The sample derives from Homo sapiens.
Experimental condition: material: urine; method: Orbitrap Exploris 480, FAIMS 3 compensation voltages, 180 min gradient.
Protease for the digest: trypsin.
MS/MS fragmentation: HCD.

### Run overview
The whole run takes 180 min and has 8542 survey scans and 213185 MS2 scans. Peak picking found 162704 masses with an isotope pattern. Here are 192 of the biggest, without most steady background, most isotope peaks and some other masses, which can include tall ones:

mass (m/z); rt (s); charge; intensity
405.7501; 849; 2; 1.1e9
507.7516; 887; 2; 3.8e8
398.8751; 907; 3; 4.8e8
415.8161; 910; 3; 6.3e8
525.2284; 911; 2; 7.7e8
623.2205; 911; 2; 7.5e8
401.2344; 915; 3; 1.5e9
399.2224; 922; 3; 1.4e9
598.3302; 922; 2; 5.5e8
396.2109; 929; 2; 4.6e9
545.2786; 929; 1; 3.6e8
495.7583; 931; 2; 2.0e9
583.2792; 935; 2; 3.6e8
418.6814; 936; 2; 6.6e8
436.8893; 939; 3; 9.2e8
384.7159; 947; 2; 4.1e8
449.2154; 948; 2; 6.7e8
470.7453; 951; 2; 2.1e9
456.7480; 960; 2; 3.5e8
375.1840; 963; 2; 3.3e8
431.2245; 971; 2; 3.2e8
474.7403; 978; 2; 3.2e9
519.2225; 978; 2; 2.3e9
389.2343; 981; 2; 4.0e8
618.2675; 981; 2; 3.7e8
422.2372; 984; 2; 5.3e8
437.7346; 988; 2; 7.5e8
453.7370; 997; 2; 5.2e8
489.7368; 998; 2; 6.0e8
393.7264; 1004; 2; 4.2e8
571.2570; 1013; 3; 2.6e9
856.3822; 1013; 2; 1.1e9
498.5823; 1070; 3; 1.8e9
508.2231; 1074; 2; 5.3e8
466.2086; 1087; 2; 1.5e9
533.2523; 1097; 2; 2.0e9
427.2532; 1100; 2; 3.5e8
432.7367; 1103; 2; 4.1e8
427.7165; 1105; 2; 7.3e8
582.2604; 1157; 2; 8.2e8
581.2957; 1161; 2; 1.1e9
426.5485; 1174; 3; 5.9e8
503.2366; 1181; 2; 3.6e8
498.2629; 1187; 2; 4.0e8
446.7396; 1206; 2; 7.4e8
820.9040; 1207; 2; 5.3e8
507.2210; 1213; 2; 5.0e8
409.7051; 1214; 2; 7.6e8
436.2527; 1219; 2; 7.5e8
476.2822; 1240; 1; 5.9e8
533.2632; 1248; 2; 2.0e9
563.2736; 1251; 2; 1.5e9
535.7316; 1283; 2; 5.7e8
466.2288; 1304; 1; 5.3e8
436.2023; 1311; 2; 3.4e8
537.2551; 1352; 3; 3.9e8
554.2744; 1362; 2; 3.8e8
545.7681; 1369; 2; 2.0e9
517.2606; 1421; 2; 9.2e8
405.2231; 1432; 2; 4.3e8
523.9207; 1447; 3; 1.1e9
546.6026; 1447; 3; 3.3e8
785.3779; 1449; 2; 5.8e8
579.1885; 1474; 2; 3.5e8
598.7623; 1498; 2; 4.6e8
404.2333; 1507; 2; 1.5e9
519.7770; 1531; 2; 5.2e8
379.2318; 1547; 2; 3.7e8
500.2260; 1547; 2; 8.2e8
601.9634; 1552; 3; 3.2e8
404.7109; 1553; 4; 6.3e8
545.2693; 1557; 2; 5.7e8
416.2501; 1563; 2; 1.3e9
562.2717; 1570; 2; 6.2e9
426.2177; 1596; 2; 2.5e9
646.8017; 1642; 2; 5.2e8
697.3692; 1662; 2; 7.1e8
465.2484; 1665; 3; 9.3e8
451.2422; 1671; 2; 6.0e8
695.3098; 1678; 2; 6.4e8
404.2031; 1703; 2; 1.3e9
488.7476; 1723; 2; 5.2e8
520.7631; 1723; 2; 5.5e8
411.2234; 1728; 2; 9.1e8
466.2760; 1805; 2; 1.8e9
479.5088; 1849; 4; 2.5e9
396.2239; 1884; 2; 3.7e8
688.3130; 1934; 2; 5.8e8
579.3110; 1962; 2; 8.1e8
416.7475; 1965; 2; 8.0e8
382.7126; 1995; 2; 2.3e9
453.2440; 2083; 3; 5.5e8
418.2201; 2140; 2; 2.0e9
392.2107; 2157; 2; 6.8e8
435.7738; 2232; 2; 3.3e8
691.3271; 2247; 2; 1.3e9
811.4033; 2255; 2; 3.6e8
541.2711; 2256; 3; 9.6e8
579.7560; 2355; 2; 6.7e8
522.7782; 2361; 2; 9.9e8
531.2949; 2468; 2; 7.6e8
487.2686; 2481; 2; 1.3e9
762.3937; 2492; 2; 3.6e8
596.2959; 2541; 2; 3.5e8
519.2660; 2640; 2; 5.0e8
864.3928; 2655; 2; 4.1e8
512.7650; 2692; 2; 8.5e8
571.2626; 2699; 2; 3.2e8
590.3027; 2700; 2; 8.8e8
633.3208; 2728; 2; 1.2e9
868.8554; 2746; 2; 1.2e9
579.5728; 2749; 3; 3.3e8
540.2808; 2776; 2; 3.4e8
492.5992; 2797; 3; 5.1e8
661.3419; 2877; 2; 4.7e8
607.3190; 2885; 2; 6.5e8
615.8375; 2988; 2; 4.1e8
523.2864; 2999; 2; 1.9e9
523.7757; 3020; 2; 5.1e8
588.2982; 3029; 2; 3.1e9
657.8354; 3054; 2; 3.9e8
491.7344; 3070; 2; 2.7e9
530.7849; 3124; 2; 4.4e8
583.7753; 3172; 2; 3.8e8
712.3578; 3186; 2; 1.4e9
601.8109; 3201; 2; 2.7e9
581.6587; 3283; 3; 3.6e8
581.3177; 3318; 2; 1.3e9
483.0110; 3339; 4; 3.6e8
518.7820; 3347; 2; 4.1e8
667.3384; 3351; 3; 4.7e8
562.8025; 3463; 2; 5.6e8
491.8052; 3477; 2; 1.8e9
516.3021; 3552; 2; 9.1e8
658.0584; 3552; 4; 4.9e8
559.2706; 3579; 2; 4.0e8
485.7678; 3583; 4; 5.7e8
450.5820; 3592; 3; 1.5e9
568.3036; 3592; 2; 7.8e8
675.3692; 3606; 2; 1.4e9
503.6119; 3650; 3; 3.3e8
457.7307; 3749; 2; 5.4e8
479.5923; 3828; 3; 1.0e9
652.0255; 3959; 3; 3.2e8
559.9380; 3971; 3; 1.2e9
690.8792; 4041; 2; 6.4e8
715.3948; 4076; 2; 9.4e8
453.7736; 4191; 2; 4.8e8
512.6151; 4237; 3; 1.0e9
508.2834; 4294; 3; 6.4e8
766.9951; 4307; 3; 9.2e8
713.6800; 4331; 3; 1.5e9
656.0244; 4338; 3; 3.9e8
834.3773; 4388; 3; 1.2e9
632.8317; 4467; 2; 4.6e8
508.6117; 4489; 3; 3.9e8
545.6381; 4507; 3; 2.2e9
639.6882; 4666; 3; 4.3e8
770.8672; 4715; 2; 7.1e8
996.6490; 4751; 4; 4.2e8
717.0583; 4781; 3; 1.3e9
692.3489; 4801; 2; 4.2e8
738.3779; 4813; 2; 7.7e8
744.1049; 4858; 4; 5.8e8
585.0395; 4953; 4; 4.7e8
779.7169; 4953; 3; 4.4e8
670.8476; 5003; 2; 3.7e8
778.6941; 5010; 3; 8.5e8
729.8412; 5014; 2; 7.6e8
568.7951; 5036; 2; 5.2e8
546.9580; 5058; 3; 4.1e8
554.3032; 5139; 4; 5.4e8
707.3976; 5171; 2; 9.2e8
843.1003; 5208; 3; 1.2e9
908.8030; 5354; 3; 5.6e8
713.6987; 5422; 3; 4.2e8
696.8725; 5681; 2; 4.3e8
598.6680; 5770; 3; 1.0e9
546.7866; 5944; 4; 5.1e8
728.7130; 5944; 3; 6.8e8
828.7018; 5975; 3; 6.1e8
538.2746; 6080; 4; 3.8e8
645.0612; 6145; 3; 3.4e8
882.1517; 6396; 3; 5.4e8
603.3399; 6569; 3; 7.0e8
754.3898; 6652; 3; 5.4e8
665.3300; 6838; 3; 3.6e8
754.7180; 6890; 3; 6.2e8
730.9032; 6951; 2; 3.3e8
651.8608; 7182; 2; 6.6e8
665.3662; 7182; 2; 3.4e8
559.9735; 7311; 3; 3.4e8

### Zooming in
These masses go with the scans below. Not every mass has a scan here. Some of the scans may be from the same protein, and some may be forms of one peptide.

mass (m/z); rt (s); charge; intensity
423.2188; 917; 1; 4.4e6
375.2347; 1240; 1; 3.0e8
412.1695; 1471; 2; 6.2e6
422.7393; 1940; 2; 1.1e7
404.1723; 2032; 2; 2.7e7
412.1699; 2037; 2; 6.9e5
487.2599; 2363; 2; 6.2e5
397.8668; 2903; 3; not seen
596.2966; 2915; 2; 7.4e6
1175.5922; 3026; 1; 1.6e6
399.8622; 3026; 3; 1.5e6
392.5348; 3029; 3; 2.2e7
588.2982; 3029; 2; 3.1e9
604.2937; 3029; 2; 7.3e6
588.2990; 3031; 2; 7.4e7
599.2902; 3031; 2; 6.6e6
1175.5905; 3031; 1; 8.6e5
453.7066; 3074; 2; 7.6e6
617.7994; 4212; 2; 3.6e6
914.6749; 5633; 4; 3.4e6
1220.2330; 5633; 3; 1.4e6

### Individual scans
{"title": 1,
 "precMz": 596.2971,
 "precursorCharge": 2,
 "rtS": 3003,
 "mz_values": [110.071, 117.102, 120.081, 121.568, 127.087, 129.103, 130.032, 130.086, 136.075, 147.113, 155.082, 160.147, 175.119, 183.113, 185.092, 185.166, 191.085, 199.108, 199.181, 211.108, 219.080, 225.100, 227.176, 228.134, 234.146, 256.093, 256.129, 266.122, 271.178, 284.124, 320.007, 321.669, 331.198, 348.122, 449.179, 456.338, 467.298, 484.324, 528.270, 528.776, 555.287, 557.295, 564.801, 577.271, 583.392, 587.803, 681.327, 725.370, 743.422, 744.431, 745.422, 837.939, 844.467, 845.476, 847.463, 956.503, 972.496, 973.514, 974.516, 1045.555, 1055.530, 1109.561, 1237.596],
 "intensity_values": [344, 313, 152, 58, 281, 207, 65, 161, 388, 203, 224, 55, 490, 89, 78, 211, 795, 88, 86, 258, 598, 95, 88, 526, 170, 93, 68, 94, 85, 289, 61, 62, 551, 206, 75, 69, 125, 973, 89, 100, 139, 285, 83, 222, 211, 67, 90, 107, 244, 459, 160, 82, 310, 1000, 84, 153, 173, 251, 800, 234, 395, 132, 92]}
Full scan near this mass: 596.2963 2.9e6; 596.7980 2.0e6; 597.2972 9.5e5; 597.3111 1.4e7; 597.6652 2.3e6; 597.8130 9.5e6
Top hit: M[Oxidation]AETC[Carbamidomethyl]VPVLR
Confidence: 0.99
Source protein: Uromodulin (UMOD, P07911)
Peak assignments:
| m/z | ion |
|---|---|
| 484.324 | y4 |
| 191.085 | a2 |
| 219.080 | b2 |
| 175.119 | y1 |
| 844.467 | y7 |
| 284.124 | b3-CH4SO |
| 973.514 | y8 |
| 743.422 | y6 |
| 155.082 | b2-CH4SO |
| 583.392 | y5 |
| 348.122 | b3 |
| 467.298 | y4-NH3 |
| 271.178 | y2-NH3 |

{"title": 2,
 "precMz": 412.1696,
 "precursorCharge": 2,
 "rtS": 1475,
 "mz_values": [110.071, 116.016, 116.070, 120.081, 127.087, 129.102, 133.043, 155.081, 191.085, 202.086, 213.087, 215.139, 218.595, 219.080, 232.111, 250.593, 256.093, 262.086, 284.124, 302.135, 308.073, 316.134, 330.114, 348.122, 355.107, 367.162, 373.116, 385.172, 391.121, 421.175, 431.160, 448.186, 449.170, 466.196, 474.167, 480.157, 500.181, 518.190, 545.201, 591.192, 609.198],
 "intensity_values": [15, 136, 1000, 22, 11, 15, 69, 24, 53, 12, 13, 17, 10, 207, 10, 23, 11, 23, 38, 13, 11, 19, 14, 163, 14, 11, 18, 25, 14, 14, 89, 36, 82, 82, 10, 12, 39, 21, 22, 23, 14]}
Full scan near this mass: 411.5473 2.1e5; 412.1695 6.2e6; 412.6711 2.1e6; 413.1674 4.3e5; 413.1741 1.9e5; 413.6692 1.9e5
Against scan 1, the neutral mass is about 368.25 Da lighter. Recurring here: scan 1's b2 and b3. Shifted by that mass: that scan's y4 to 116.070 (y1 here), y5 to 215.139 (y2 here).
Top hit: M[Oxidation]AETC[Carbamidomethyl]VP
Confidence: 0.98
Source protein: Uromodulin (UMOD, P07911)
Peak assignments:
| m/z | ion |
|---|---|
| 116.070 | y1 |
| 219.080 | b2 |
| 348.122 | b3 |
| 431.160 | b4-H2O |
| 449.170 | b4 |
| 133.043 | immonium C(cam) |
| 191.085 | a2 |
| 284.124 | b3-CH4SO |
| 385.172 | b4-CH4SO |
| 155.081 | b2-CH4SO |
| 591.192 | b5-H2O |
| 262.086 | internal-TC[Carbamidomethyl] |
| 545.201 | b5-CH4SO |
| 215.139 | y2 |
| 609.198 | b5 |
| 330.114 | b3-H2O |
| 421.175 | a4 |
| 302.135 | internal-AET |

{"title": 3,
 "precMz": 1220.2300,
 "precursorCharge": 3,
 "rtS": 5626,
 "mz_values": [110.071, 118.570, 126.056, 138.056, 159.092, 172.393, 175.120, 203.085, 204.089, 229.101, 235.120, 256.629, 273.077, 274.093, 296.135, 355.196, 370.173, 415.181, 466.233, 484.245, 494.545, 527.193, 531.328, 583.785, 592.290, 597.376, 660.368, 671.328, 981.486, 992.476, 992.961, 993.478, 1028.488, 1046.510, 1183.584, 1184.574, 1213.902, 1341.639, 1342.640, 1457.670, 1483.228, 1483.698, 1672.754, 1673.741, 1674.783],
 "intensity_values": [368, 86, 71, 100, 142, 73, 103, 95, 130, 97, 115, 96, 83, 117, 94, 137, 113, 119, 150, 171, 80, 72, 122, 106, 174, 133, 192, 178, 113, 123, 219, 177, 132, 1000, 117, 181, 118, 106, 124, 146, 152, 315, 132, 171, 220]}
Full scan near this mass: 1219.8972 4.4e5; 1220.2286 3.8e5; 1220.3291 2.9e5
Top hit: MAETC[Carbamidomethyl]VPVLRC[Carbamidomethyl]NTAAPMWLN[Deamidated]GTHPSSDEGIVSR at M+1
Confidence: 0.20
Could also be: MAETC[Carbamidomethyl]VPVLRC[Carbamidomethyl]N[Deamidated]TAAPMWLN[Deamidated]GTHPSSDEGIVSR (prob. 0.05)
The 1 Da shift has two readings: isotope or deamidation.
Source protein: Uromodulin (UMOD, P07911), if the peptide is right
Peak assignments (first sequence):
| m/z | ion |
|---|---|
| 1046.510 | y10 |
| 110.071 | immonium H |
| 1483.698 | y27²⁺ |
| 1674.783 | b15 |
| 660.368 | y6 |
| 671.328 | y13²⁺ |
| 592.290 | y11²⁺ |
| 466.233 | y9-H2O²⁺ |
| 159.092 | immonium W |
| 1028.488 | y10-H2O |
| 1342.640 | y13 M+1 |
| 992.476 | y18²⁺ |
| 531.328 | y5 |
| 415.181 | internal-PMW |
| 1213.902 | p-H2O³⁺ |
| 1183.584 | y11 |
| 235.120 | internal-HP |
| 1341.639 | y13 |
| 583.785 | y11-NH3²⁺ |
| 175.120 | y1 |
| 229.101 | internal-PM |
| 203.085 | b2 |
| 296.135 | internal-GTH |

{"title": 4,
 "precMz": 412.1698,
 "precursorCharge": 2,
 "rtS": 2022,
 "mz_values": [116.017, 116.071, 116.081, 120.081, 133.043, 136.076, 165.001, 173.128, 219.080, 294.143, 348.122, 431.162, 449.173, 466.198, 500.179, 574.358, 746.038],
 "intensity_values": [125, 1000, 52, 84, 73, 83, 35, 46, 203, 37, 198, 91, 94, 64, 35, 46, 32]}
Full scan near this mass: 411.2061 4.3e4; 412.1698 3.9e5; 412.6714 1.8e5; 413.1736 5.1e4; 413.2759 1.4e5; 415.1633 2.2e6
The same precursor as scan 2, but 9 min later. The peaks in common include scan 2's b2, b3, b4 and y1.
Top hit: M[Oxidation]AETC[Carbamidomethyl]VP
Confidence: 0.98
Source protein: Uromodulin (UMOD, P07911)
Peak assignments:
| m/z | ion |
|---|---|
| 116.071 | y1 |
| 219.080 | b2 |
| 348.122 | b3 |
| 449.173 | b4 |
| 431.162 | b4-H2O |
| 133.043 | immonium C(cam) |

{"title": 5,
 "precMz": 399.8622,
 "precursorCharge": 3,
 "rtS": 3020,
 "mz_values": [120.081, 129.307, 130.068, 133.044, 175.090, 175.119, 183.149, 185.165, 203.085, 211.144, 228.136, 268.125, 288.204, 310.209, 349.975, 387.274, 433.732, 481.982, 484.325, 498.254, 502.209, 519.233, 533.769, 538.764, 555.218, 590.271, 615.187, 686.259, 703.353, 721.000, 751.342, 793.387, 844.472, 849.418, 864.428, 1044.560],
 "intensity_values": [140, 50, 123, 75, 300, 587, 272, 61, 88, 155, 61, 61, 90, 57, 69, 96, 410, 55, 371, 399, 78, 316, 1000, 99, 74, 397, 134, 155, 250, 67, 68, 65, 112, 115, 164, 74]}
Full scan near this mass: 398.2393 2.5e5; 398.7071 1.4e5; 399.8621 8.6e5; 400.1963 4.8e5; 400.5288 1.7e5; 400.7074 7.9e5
Compared with scan 1, this peptide measures about 5.99 Da heavier. Shared peaks include that scan's y1, y4 and y7.
Top hit: MAETC[Carbamidomethyl]VPVLR plus a sodium ion in place of a proton (+21.982 Da), site not determined
Confidence: 0.90
Source protein: Uromodulin (UMOD, P07911)
Peak assignments:
| m/z | ion |
|---|---|
| 533.769 | y9²⁺ |
| 175.119 | y1 |
| 498.254 | y8²⁺ |
| 484.325 | y4 |
| 175.090 | a2 |
| 615.187 | b5 |
| 844.472 | y7 |
| 387.274 | y3 |
| 288.204 | y2 |
| 203.085 | b2 |
| 133.044 | immonium C(cam) |

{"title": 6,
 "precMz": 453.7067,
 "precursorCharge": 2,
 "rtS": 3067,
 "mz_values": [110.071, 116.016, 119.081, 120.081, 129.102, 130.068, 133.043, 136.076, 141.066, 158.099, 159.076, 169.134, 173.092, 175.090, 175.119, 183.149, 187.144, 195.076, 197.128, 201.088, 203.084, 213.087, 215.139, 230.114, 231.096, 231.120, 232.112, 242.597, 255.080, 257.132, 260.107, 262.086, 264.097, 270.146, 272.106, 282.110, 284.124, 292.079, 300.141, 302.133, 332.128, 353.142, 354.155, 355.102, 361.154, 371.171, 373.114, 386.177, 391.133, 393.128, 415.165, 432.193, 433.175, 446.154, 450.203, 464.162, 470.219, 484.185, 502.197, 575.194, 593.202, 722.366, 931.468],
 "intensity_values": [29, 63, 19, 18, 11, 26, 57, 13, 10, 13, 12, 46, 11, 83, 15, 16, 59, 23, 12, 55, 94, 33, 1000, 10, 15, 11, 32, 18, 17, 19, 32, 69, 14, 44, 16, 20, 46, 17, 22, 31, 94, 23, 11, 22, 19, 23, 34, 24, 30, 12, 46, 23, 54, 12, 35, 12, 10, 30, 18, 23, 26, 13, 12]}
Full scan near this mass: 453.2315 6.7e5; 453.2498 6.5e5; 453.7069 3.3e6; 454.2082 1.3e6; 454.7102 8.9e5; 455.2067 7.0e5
Top hit: MAETC[Carbamidomethyl]VPV
Confidence: 0.95
Source protein: Uromodulin (UMOD, P07911)
Peak assignments:
| m/z | ion |
|---|---|
| 215.139 | y2 |
| 203.084 | b2 |
| 332.128 | b3 |
| 175.090 | a2 |
| 262.086 | internal-TC[Carbamidomethyl] |
| 133.043 | immonium C(cam) |
| 201.088 | internal-AE |
| 433.175 | b4 |
| 284.124 | internal-AET-H2O |
| 415.165 | b4-H2O |
| 213.087 | internal-ET-H2O |
| 232.112 | internal-C[Carbamidomethyl]V-CO |
| 260.107 | internal-C[Carbamidomethyl]V |
| 302.133 | internal-AET |
| 593.202 | b5 |
| 575.194 | b5-H2O |
| 361.154 | internal-TC[Carbamidomethyl]V |
| 231.096 | internal-ET |
| 197.128 | y2-H2O |
| 173.092 | internal-AE-CO |

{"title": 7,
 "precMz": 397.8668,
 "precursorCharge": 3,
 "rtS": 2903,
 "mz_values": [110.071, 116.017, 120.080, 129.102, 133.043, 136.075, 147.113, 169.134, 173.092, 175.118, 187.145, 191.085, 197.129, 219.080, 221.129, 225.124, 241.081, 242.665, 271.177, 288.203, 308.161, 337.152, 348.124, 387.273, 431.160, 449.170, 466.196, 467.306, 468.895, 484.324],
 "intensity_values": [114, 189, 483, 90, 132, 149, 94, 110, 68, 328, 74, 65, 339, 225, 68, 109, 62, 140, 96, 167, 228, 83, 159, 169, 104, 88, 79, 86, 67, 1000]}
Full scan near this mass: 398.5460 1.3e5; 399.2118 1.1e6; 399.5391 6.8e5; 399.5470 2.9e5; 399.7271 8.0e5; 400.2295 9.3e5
Same neutral mass as scan 1, in a different charge state, but 2 min earlier. The peaks in common include scan 1's b2, b3, y1 and y4.
Top hit: M[Oxidation]AETC[Carbamidomethyl]VPVLR
Confidence: 0.99
Source protein: Uromodulin (UMOD, P07911)
Peak assignments:
| m/z | ion |
|---|---|
| 484.324 | y4 |
| 197.129 | internal-VP |
| 175.118 | y1 |
| 219.080 | b2 |
| 387.273 | y3 |
| 288.203 | y2 |
| 348.124 | b3 |
| 242.665 | y4²⁺ |
| 133.043 | immonium C(cam) |
| 169.134 | internal-VP-CO |
| 431.160 | b4-H2O |
| 271.177 | y2-NH3 |
| 449.170 | b4 |
| 191.085 | a2 |

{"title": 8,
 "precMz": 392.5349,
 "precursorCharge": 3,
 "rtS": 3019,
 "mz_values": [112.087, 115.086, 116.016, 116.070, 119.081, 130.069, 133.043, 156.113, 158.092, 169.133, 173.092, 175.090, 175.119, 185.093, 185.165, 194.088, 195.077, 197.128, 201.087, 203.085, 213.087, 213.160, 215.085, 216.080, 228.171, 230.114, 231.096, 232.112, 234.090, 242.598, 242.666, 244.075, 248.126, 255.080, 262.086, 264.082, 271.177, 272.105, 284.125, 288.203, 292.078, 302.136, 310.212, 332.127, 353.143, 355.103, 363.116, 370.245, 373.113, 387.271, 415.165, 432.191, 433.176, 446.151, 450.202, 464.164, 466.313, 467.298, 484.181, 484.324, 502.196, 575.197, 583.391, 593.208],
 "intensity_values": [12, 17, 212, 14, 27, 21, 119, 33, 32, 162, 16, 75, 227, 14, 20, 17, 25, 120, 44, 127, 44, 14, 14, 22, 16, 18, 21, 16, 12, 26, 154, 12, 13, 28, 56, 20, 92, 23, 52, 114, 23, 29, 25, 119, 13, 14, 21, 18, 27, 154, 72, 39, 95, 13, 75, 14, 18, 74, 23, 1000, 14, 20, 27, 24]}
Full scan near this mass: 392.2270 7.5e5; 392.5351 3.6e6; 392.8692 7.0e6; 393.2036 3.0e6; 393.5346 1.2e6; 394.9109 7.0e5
Against scan 7, this peptide measures about 16.00 Da lighter. Recurring here: that scan's y1, y2, y3, y4 and y4²⁺. Shifted by that mass: that scan's b2 to 203.085, b3 to 332.127, b4 to 433.176.
Top hit: MAETC[Carbamidomethyl]VPVLR
Confidence: 0.99
Source protein: Uromodulin (UMOD, P07911)
Peak assignments:
| m/z | ion |
|---|---|
| 484.324 | y4 |
| 175.119 | y1 |
| 169.133 | internal-VP-CO |
| 242.666 | y4²⁺ |
| 387.271 | y3 |
| 203.085 | b2 |
| 197.128 | internal-VP |
| 332.127 | b3 |
| 133.043 | immonium C(cam) |
| 288.203 | y2 |
| 433.176 | b4 |
| 271.177 | y2-NH3 |
| 175.090 | a2 |
| 467.298 | y4-NH3 |
| 415.165 | b4-H2O |
| 262.086 | internal-TC[Carbamidomethyl] |
| 284.125 | internal-AET-H2O |
| 201.087 | internal-AE |
| 213.087 | internal-ET-H2O |
| 158.092 | y1-NH3 |
| 302.136 | internal-AET |
| 583.391 | y5 |
| 310.212 | internal-PVL |
| 593.208 | b5 |
| 231.096 | internal-ET |
| 575.197 | b5-H2O |
| 185.165 | internal-VL-CO |
| 370.245 | y3-NH3 |
| 466.313 | y4-H2O |
| 173.092 | internal-AE-CO |
| 213.160 | internal-VL |
| 112.087 | immonium R-NH3 |
| 244.075 | internal-TC[Carbamidomethyl]-H2O |
| 234.090 | internal-TC[Carbamidomethyl]-CO |

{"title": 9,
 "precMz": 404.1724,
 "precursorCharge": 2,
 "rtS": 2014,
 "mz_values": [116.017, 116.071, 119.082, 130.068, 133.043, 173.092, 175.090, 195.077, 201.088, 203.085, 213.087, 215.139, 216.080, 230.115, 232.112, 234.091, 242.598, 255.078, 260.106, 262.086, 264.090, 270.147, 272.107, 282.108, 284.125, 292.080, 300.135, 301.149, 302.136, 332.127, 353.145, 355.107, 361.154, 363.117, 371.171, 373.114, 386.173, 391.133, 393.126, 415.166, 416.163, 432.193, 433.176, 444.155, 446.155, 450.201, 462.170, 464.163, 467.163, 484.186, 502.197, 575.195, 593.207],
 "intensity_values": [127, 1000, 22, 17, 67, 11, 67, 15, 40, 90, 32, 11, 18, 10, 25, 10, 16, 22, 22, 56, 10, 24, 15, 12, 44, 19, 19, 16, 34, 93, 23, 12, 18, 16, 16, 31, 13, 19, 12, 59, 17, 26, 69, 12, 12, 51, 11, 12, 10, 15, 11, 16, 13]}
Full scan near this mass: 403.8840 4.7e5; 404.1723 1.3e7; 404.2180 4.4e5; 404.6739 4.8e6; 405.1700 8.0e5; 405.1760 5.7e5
Compared with scan 2, this peptide measures about 15.99 Da lighter. Shared peaks include scan 2's y1 and y2. Moved by the same mass: scan 2's b2 to 203.085, b3 to 332.127, b4 to 433.176, b5 to 593.207.
Top hit: MAETC[Carbamidomethyl]VP
Confidence: 0.90
Source protein: Uromodulin (UMOD, P07911)
Peak assignments:
| m/z | ion |
|---|---|
| 116.071 | y1 |
| 332.127 | b3 |
| 203.085 | b2 |
| 433.176 | b4 |
| 175.090 | a2 |
| 133.043 | immonium C(cam) |
| 415.166 | b4-H2O |
| 262.086 | internal-TC[Carbamidomethyl] |
| 284.125 | internal-AET-H2O |
| 201.088 | internal-AE |
| 302.136 | internal-AET |
| 232.112 | internal-C[Carbamidomethyl]V-CO |
| 260.106 | internal-C[Carbamidomethyl]V |
| 361.154 | internal-TC[Carbamidomethyl]V |
| 575.195 | b5-H2O |
| 593.207 | b5 |
| 215.139 | y2 |
| 173.092 | internal-AE-CO |
| 234.091 | internal-TC[Carbamidomethyl]-CO |

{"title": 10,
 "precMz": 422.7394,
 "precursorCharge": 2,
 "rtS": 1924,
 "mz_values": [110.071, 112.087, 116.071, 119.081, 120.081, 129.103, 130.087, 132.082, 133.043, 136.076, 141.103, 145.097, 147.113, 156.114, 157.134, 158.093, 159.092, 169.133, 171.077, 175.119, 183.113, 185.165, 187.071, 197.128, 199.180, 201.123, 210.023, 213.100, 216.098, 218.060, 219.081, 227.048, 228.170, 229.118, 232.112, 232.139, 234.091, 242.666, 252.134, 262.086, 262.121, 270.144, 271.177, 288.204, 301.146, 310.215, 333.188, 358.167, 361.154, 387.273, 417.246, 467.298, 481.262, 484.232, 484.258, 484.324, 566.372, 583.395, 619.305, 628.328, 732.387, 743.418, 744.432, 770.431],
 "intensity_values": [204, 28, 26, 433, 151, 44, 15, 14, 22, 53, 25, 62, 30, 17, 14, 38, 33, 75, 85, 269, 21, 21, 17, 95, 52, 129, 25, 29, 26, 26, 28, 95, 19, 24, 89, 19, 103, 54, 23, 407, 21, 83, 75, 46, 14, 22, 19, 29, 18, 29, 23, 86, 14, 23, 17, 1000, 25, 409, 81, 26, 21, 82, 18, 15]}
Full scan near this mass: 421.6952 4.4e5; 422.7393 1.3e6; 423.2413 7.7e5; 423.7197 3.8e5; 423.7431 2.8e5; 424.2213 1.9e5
Against scan 8, the neutral mass is about 331.12 Da lighter. The peaks in common include that scan's y1, y2, y3, y4, y4²⁺ and y5. Shifted by that mass: that scan's b5 to 262.086 (b2 here).
Top hit: TC[Carbamidomethyl]VPVLR
Confidence: 0.99
Source protein: Uromodulin (UMOD, P07911)
Peak assignments:
| m/z | ion |
|---|---|
| 484.324 | y4 |
| 583.395 | y5 |
| 262.086 | b2 |
| 175.119 | y1 |
| 234.091 | a2 |
| 197.128 | internal-VP |
| 467.298 | y4-NH3 |
| 743.418 | y6 |
| 169.133 | internal-VP-CO |
| 271.177 | y2-NH3 |
| 242.666 | y4²⁺ |
| 288.204 | y2 |
| 158.093 | y1-NH3 |
| 387.273 | y3 |
| 112.087 | immonium R-NH3 |
| 566.372 | y5-NH3 |
| 133.043 | immonium C(cam) |
| 310.215 | internal-PVL |
| 361.154 | b3 |

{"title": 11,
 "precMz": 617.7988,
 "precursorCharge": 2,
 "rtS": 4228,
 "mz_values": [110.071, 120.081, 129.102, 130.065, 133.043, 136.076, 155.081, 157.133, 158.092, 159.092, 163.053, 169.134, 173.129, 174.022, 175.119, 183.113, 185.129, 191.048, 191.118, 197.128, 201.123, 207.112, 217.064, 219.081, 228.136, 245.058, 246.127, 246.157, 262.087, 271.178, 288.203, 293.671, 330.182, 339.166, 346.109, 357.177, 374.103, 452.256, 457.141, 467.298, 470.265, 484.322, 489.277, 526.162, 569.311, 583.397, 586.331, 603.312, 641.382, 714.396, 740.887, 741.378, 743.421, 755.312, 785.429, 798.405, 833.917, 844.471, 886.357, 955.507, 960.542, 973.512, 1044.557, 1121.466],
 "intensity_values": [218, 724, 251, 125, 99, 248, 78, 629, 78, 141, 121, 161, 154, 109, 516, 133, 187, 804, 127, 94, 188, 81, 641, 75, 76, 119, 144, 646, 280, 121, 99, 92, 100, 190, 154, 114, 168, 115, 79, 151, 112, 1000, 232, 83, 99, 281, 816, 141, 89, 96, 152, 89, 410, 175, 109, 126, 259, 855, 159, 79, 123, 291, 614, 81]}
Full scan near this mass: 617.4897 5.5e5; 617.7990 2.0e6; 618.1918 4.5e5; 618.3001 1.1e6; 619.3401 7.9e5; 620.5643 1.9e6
Against scan 1, the neutral mass is about 43.00 Da heavier. The peaks in common include scan 1's y1, y4, y5, y6, y7 and y8. Moved by the same mass: that scan's b2 to 262.087.
Top hit: [Carbamyl]-M[Oxidation]AETC[Carbamidomethyl]VPVLR
Confidence: 0.90
Source protein: Uromodulin (UMOD, P07911)
Peak assignments:
| m/z | ion |
|---|---|
| 484.322 | y4 |
| 844.471 | y7 |
| 191.048 | b1 |
| 1044.557 | y9 |
| 175.119 | y1 |
| 743.421 | y6 |
| 973.512 | y8 |
| 583.397 | y5 |
| 262.087 | b2 |
| 467.298 | y4-NH3 |
| 271.178 | y2-NH3 |
| 163.053 | a1 |
| 133.043 | immonium C(cam) |
| 288.203 | y2 |
| 955.507 | y8-H2O |
| 158.092 | y1-NH3 |

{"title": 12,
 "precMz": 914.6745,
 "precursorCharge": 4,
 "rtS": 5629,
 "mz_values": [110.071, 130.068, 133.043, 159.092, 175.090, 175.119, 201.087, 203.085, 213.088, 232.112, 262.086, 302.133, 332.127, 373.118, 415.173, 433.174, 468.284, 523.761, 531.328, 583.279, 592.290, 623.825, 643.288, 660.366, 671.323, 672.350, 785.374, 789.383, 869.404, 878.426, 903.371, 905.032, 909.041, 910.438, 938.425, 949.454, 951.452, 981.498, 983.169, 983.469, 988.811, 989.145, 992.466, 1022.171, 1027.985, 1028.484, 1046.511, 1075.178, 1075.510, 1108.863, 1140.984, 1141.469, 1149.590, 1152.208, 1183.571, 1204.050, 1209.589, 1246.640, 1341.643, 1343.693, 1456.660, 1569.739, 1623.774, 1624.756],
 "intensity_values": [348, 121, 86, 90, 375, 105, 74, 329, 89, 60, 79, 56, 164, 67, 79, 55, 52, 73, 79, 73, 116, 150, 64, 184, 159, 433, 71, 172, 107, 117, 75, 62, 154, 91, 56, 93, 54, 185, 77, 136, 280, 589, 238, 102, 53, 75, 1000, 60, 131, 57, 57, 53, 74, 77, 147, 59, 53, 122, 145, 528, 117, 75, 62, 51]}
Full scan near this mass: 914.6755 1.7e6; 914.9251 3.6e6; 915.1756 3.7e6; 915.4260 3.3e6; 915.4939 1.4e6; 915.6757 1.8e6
Top hit: MAETC[Carbamidomethyl]VPVLRC[Carbamidomethyl]NTAAPM[Oxidation]WLN[Ammonia-loss]GTHPSSDEGIVSR
Confidence: 0.15
Could also be: MAETC[Carbamidomethyl]VPVLRC[Carbamidomethyl]N[Ammonia-loss]TAAPM[Oxidation]WLNGTHPSSDEGIVSR (prob. 0.10); MAETC[Carbamidomethyl]VP[Oxidation]VLRC[Carbamidomethyl]NTAAPMWLN[Ammonia-loss]GTHPSSDEGIVSR (prob. 0.10)
Localization is not certain.
Source protein: Uromodulin (UMOD, P07911), if the peptide is right
Peak assignments (first sequence):
| m/z | ion |
|---|---|
| 1046.511 | y10 |
| 989.145 | y27³⁺ M+1 |
| 175.090 | a2 |
| 110.071 | immonium H |
| 203.085 | b2 |
| 988.811 | y27³⁺ |
| 660.366 | y6 |
| 332.127 | b3 |
| 671.323 | y13²⁺ |
| 1183.571 | y11 |
| 1341.643 | y13 |
| 983.469 | b9-H2O |
| 1075.510 | y29³⁺ M+1 |
| 592.290 | y11²⁺ |
| 869.404 | y16²⁺ |
| 175.119 | y1 |
| 949.454 | y9 |
| 159.092 | immonium W |
| 133.043 | immonium C(cam) |
| 531.328 | y5 |
| 262.086 | internal-TC[Carbamidomethyl] |
| 201.087 | internal-AE |
| 523.761 | y10²⁺ |
| 583.279 | y11-H2O²⁺ |
| 1075.178 | y29³⁺ |
| 1108.863 | y30³⁺ |
| 302.133 | internal-AET |
| 433.174 | b4 |

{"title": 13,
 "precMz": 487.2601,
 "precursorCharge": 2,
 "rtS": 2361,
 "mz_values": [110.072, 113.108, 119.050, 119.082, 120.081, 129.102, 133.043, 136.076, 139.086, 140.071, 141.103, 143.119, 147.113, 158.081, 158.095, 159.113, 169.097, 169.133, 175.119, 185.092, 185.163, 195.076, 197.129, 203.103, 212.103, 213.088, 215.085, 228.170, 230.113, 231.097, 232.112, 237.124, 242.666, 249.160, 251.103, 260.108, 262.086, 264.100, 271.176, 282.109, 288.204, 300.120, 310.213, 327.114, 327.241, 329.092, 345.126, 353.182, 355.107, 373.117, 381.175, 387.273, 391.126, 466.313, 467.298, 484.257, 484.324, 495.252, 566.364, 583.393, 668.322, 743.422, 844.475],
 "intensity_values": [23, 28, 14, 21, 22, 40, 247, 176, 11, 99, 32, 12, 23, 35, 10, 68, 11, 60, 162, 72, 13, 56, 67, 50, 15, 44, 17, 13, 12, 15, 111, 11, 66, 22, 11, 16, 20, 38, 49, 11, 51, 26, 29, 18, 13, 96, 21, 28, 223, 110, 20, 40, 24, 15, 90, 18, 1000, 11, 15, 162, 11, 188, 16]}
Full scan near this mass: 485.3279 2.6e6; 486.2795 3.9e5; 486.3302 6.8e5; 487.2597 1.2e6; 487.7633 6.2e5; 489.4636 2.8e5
Against scan 10, the neutral mass is about 129.04 Da heavier. Shared peaks include scan 10's y1, y2, y3, y4, y4²⁺, y5 and y6. Shifted by that mass: scan 10's b2 to 391.126 (b3 here).
Top hit: ETC[Carbamidomethyl]VPVLR
Confidence: 0.99
Source protein: Uromodulin (UMOD, P07911)
Peak assignments:
| m/z | ion |
|---|---|
| 484.324 | y4 |
| 133.043 | immonium C(cam) |
| 743.422 | y6 |
| 583.393 | y5 |
| 175.119 | y1 |
| 232.112 | internal-C[Carbamidomethyl]V-CO |
| 373.117 | b3-H2O |
| 467.298 | y4-NH3 |
| 197.129 | internal-VP |
| 242.666 | y4²⁺ |
| 169.133 | internal-VP-CO |
| 288.204 | y2 |
| 203.103 | a2 |
| 271.176 | y2-NH3 |
| 213.088 | b2-H2O |
| 387.273 | y3 |
| 310.213 | internal-PVL |
| 391.126 | b3 |
| 262.086 | internal-TC[Carbamidomethyl] |
| 260.108 | internal-C[Carbamidomethyl]V |
| 844.475 | y7 |
| 566.364 | y5-NH3 |
| 466.313 | y4-H2O |
| 231.097 | b2 |

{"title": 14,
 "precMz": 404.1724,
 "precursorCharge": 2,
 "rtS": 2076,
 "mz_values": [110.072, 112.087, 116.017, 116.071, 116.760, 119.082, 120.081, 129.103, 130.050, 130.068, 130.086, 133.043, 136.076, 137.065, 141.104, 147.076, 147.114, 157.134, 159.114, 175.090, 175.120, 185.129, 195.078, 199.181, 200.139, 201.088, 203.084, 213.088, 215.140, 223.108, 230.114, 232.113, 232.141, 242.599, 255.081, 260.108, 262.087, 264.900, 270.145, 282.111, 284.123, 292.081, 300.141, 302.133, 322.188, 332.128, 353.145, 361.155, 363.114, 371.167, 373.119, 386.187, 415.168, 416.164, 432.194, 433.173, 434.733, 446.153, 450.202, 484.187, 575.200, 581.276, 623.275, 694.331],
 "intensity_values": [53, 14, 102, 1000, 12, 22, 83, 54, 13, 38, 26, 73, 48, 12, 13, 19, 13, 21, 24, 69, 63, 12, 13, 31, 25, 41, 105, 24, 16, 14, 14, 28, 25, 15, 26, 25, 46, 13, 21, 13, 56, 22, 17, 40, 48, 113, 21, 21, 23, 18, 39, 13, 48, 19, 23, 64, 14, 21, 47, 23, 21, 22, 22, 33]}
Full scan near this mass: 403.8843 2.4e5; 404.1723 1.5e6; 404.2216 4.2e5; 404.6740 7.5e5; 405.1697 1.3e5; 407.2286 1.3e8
The same precursor as scan 9. Recurring here: that scan's b2, b3, b4, y1 and y2.
Top hit: MAETC[Carbamidomethyl]VP
Confidence: 0.90
Source protein: Uromodulin (UMOD, P07911)
Peak assignments:
| m/z | ion |
|---|---|
| 116.071 | y1 |
| 332.128 | b3 |
| 203.084 | b2 |
| 133.043 | immonium C(cam) |
| 175.090 | a2 |
| 433.173 | b4 |
| 284.123 | internal-AET-H2O |
| 415.168 | b4-H2O |
| 262.087 | internal-TC[Carbamidomethyl] |
| 201.088 | internal-AE |
| 302.133 | internal-AET |
| 232.113 | internal-C[Carbamidomethyl]V-CO |
| 260.108 | internal-C[Carbamidomethyl]V |
| 575.200 | b5-H2O |
| 361.155 | internal-TC[Carbamidomethyl]V |
| 215.140 | y2 |

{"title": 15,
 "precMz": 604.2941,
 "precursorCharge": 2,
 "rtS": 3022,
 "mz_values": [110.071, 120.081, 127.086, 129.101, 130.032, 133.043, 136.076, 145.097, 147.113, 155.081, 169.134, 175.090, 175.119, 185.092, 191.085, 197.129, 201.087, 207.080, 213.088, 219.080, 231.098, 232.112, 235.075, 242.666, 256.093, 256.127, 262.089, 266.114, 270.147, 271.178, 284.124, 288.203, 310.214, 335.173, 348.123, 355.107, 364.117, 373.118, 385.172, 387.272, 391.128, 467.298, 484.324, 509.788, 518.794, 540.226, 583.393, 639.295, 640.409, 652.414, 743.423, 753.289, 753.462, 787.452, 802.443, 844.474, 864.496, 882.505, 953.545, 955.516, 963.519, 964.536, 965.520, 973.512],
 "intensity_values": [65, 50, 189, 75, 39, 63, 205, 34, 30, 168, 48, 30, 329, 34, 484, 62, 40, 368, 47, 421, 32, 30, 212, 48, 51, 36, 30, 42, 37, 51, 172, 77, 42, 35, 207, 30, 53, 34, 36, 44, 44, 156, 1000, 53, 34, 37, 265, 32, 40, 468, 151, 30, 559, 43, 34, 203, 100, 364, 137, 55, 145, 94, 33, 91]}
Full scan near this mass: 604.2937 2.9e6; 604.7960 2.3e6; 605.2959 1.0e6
Against scan 8, the neutral mass is about 31.99 Da heavier. Recurring here: scan 8's y1, y2, y3, y4 and y5. Shifted by that mass: scan 8's b2 to 235.075, b3 to 364.117.
Top hit: M[Dioxidation]AETC[Carbamidomethyl]VPVLR
Confidence: 0.80
Source protein: Uromodulin (UMOD, P07911), if the peptide is right
Peak assignments:
| m/z | ion |
|---|---|
| 484.324 | y4 |
| 207.080 | a2 |
| 175.119 | y1 |
| 583.393 | y5 |
| 235.075 | b2 |
| 844.474 | y7 |
| 467.298 | y4-NH3 |
| 743.423 | y6 |
| 973.512 | y8 |
| 288.203 | y2 |
| 133.043 | immonium C(cam) |
| 364.117 | b3 |
| 271.178 | y2-NH3 |
| 391.128 | internal-ETC[Carbamidomethyl] |
| 387.272 | y3 |
| 310.214 | internal-PVL |
| 373.118 | internal-ETC[Carbamidomethyl]-H2O |

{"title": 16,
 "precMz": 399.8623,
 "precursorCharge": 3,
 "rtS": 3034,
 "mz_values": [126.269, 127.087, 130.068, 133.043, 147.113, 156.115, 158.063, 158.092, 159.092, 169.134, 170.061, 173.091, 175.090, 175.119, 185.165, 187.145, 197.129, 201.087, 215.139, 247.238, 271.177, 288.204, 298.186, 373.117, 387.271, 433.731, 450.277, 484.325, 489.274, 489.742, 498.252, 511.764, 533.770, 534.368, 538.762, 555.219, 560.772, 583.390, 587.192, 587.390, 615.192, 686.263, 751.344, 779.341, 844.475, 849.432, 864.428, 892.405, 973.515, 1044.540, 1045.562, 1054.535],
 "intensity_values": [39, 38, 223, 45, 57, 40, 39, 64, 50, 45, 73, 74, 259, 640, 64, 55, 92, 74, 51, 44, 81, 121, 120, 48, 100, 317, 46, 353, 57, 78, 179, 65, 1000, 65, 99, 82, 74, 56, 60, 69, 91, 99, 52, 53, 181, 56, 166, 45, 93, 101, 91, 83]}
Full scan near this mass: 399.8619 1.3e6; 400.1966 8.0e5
Same precursor as scan 5 and at about the same time. Shared peaks include that scan's b5, y1, y2, y3, y4, y7, y8²⁺ and y9²⁺.
Top hit: MAETC[Carbamidomethyl]VPVLR, carrying a sodium ion in place of a proton (+21.982 Da) at an undetermined site
Confidence: 0.90
Source protein: Uromodulin (UMOD, P07911)
Peak assignments:
| m/z | ion |
|---|---|
| 533.770 | y9²⁺ |
| 175.119 | y1 |
| 484.325 | y4 |
| 175.090 | a2 |
| 844.475 | y7 |
| 498.252 | y8²⁺ |
| 288.204 | y2 |
| 387.271 | y3 |
| 197.129 | internal-VP |
| 615.192 | b5 |
| 271.177 | y2-NH3 |
| 489.742 | y8-NH3²⁺ |
| 158.092 | y1-NH3 |
| 587.192 | a5 |
| 583.390 | y5 |
| 169.134 | internal-VP-CO |
| 133.043 | immonium C(cam) |

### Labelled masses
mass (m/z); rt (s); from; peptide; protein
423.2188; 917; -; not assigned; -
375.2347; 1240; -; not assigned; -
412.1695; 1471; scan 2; M[Oxidation]AETC[Carbamidomethyl]VP; UMOD
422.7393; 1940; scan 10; TC[Carbamidomethyl]VPVLR; UMOD
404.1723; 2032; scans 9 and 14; MAETC[Carbamidomethyl]VP; UMOD
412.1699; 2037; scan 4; M[Oxidation]AETC[Carbamidomethyl]VP; UMOD
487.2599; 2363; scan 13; ETC[Carbamidomethyl]VPVLR; UMOD
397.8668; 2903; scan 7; M[Oxidation]AETC[Carbamidomethyl]VPVLR; UMOD
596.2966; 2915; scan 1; M[Oxidation]AETC[Carbamidomethyl]VPVLR; UMOD
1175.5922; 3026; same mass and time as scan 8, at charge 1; MAETC[Carbamidomethyl]VPVLR; UMOD
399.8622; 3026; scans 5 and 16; MAETC[Carbamidomethyl]VPVLR, carrying a sodium ion in place of a proton (+21.982 Da) at an undetermined site; UMOD
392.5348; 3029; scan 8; MAETC[Carbamidomethyl]VPVLR; UMOD
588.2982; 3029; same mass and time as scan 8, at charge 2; MAETC[Carbamidomethyl]VPVLR; UMOD
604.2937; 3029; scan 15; M[Dioxidation]AETC[Carbamidomethyl]VPVLR (uncertain); UMOD, if the peptide is right
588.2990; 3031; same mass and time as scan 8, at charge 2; MAETC[Carbamidomethyl]VPVLR; UMOD
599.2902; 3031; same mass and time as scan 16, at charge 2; MAETC[Carbamidomethyl]VPVLR with a sodium ion in place of a proton (+21.982 Da); the site is not settled; UMOD
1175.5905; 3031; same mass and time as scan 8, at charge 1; MAETC[Carbamidomethyl]VPVLR; UMOD
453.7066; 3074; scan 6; MAETC[Carbamidomethyl]VPV; UMOD
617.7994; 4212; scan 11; [Carbamyl]-M[Oxidation]AETC[Carbamidomethyl]VPVLR; UMOD
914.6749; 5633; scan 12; MAETC[Carbamidomethyl]VPVLRC[Carbamidomethyl]NTAAPM[Oxidation]WLN[Ammonia-loss]GTHPSSDEGIVSR (only a guess); UMOD, if the peptide is right
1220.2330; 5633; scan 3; MAETC[Carbamidomethyl]VPVLRC[Carbamidomethyl]NTAAPMWLN[Deamidated]GTHPSSDEGIVSR at M+1 (only a guess); UMOD, if the peptide is right

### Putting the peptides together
- Scans 1, 2, 4, 5, 6, 7, 8, 9, 10, 11, 13, 14 and 16: 5 peptides of Uromodulin (UMOD, P07911). These scans cover residues 213-222 of its 640 residues. Scans 3, 12 and 15 may belong here too.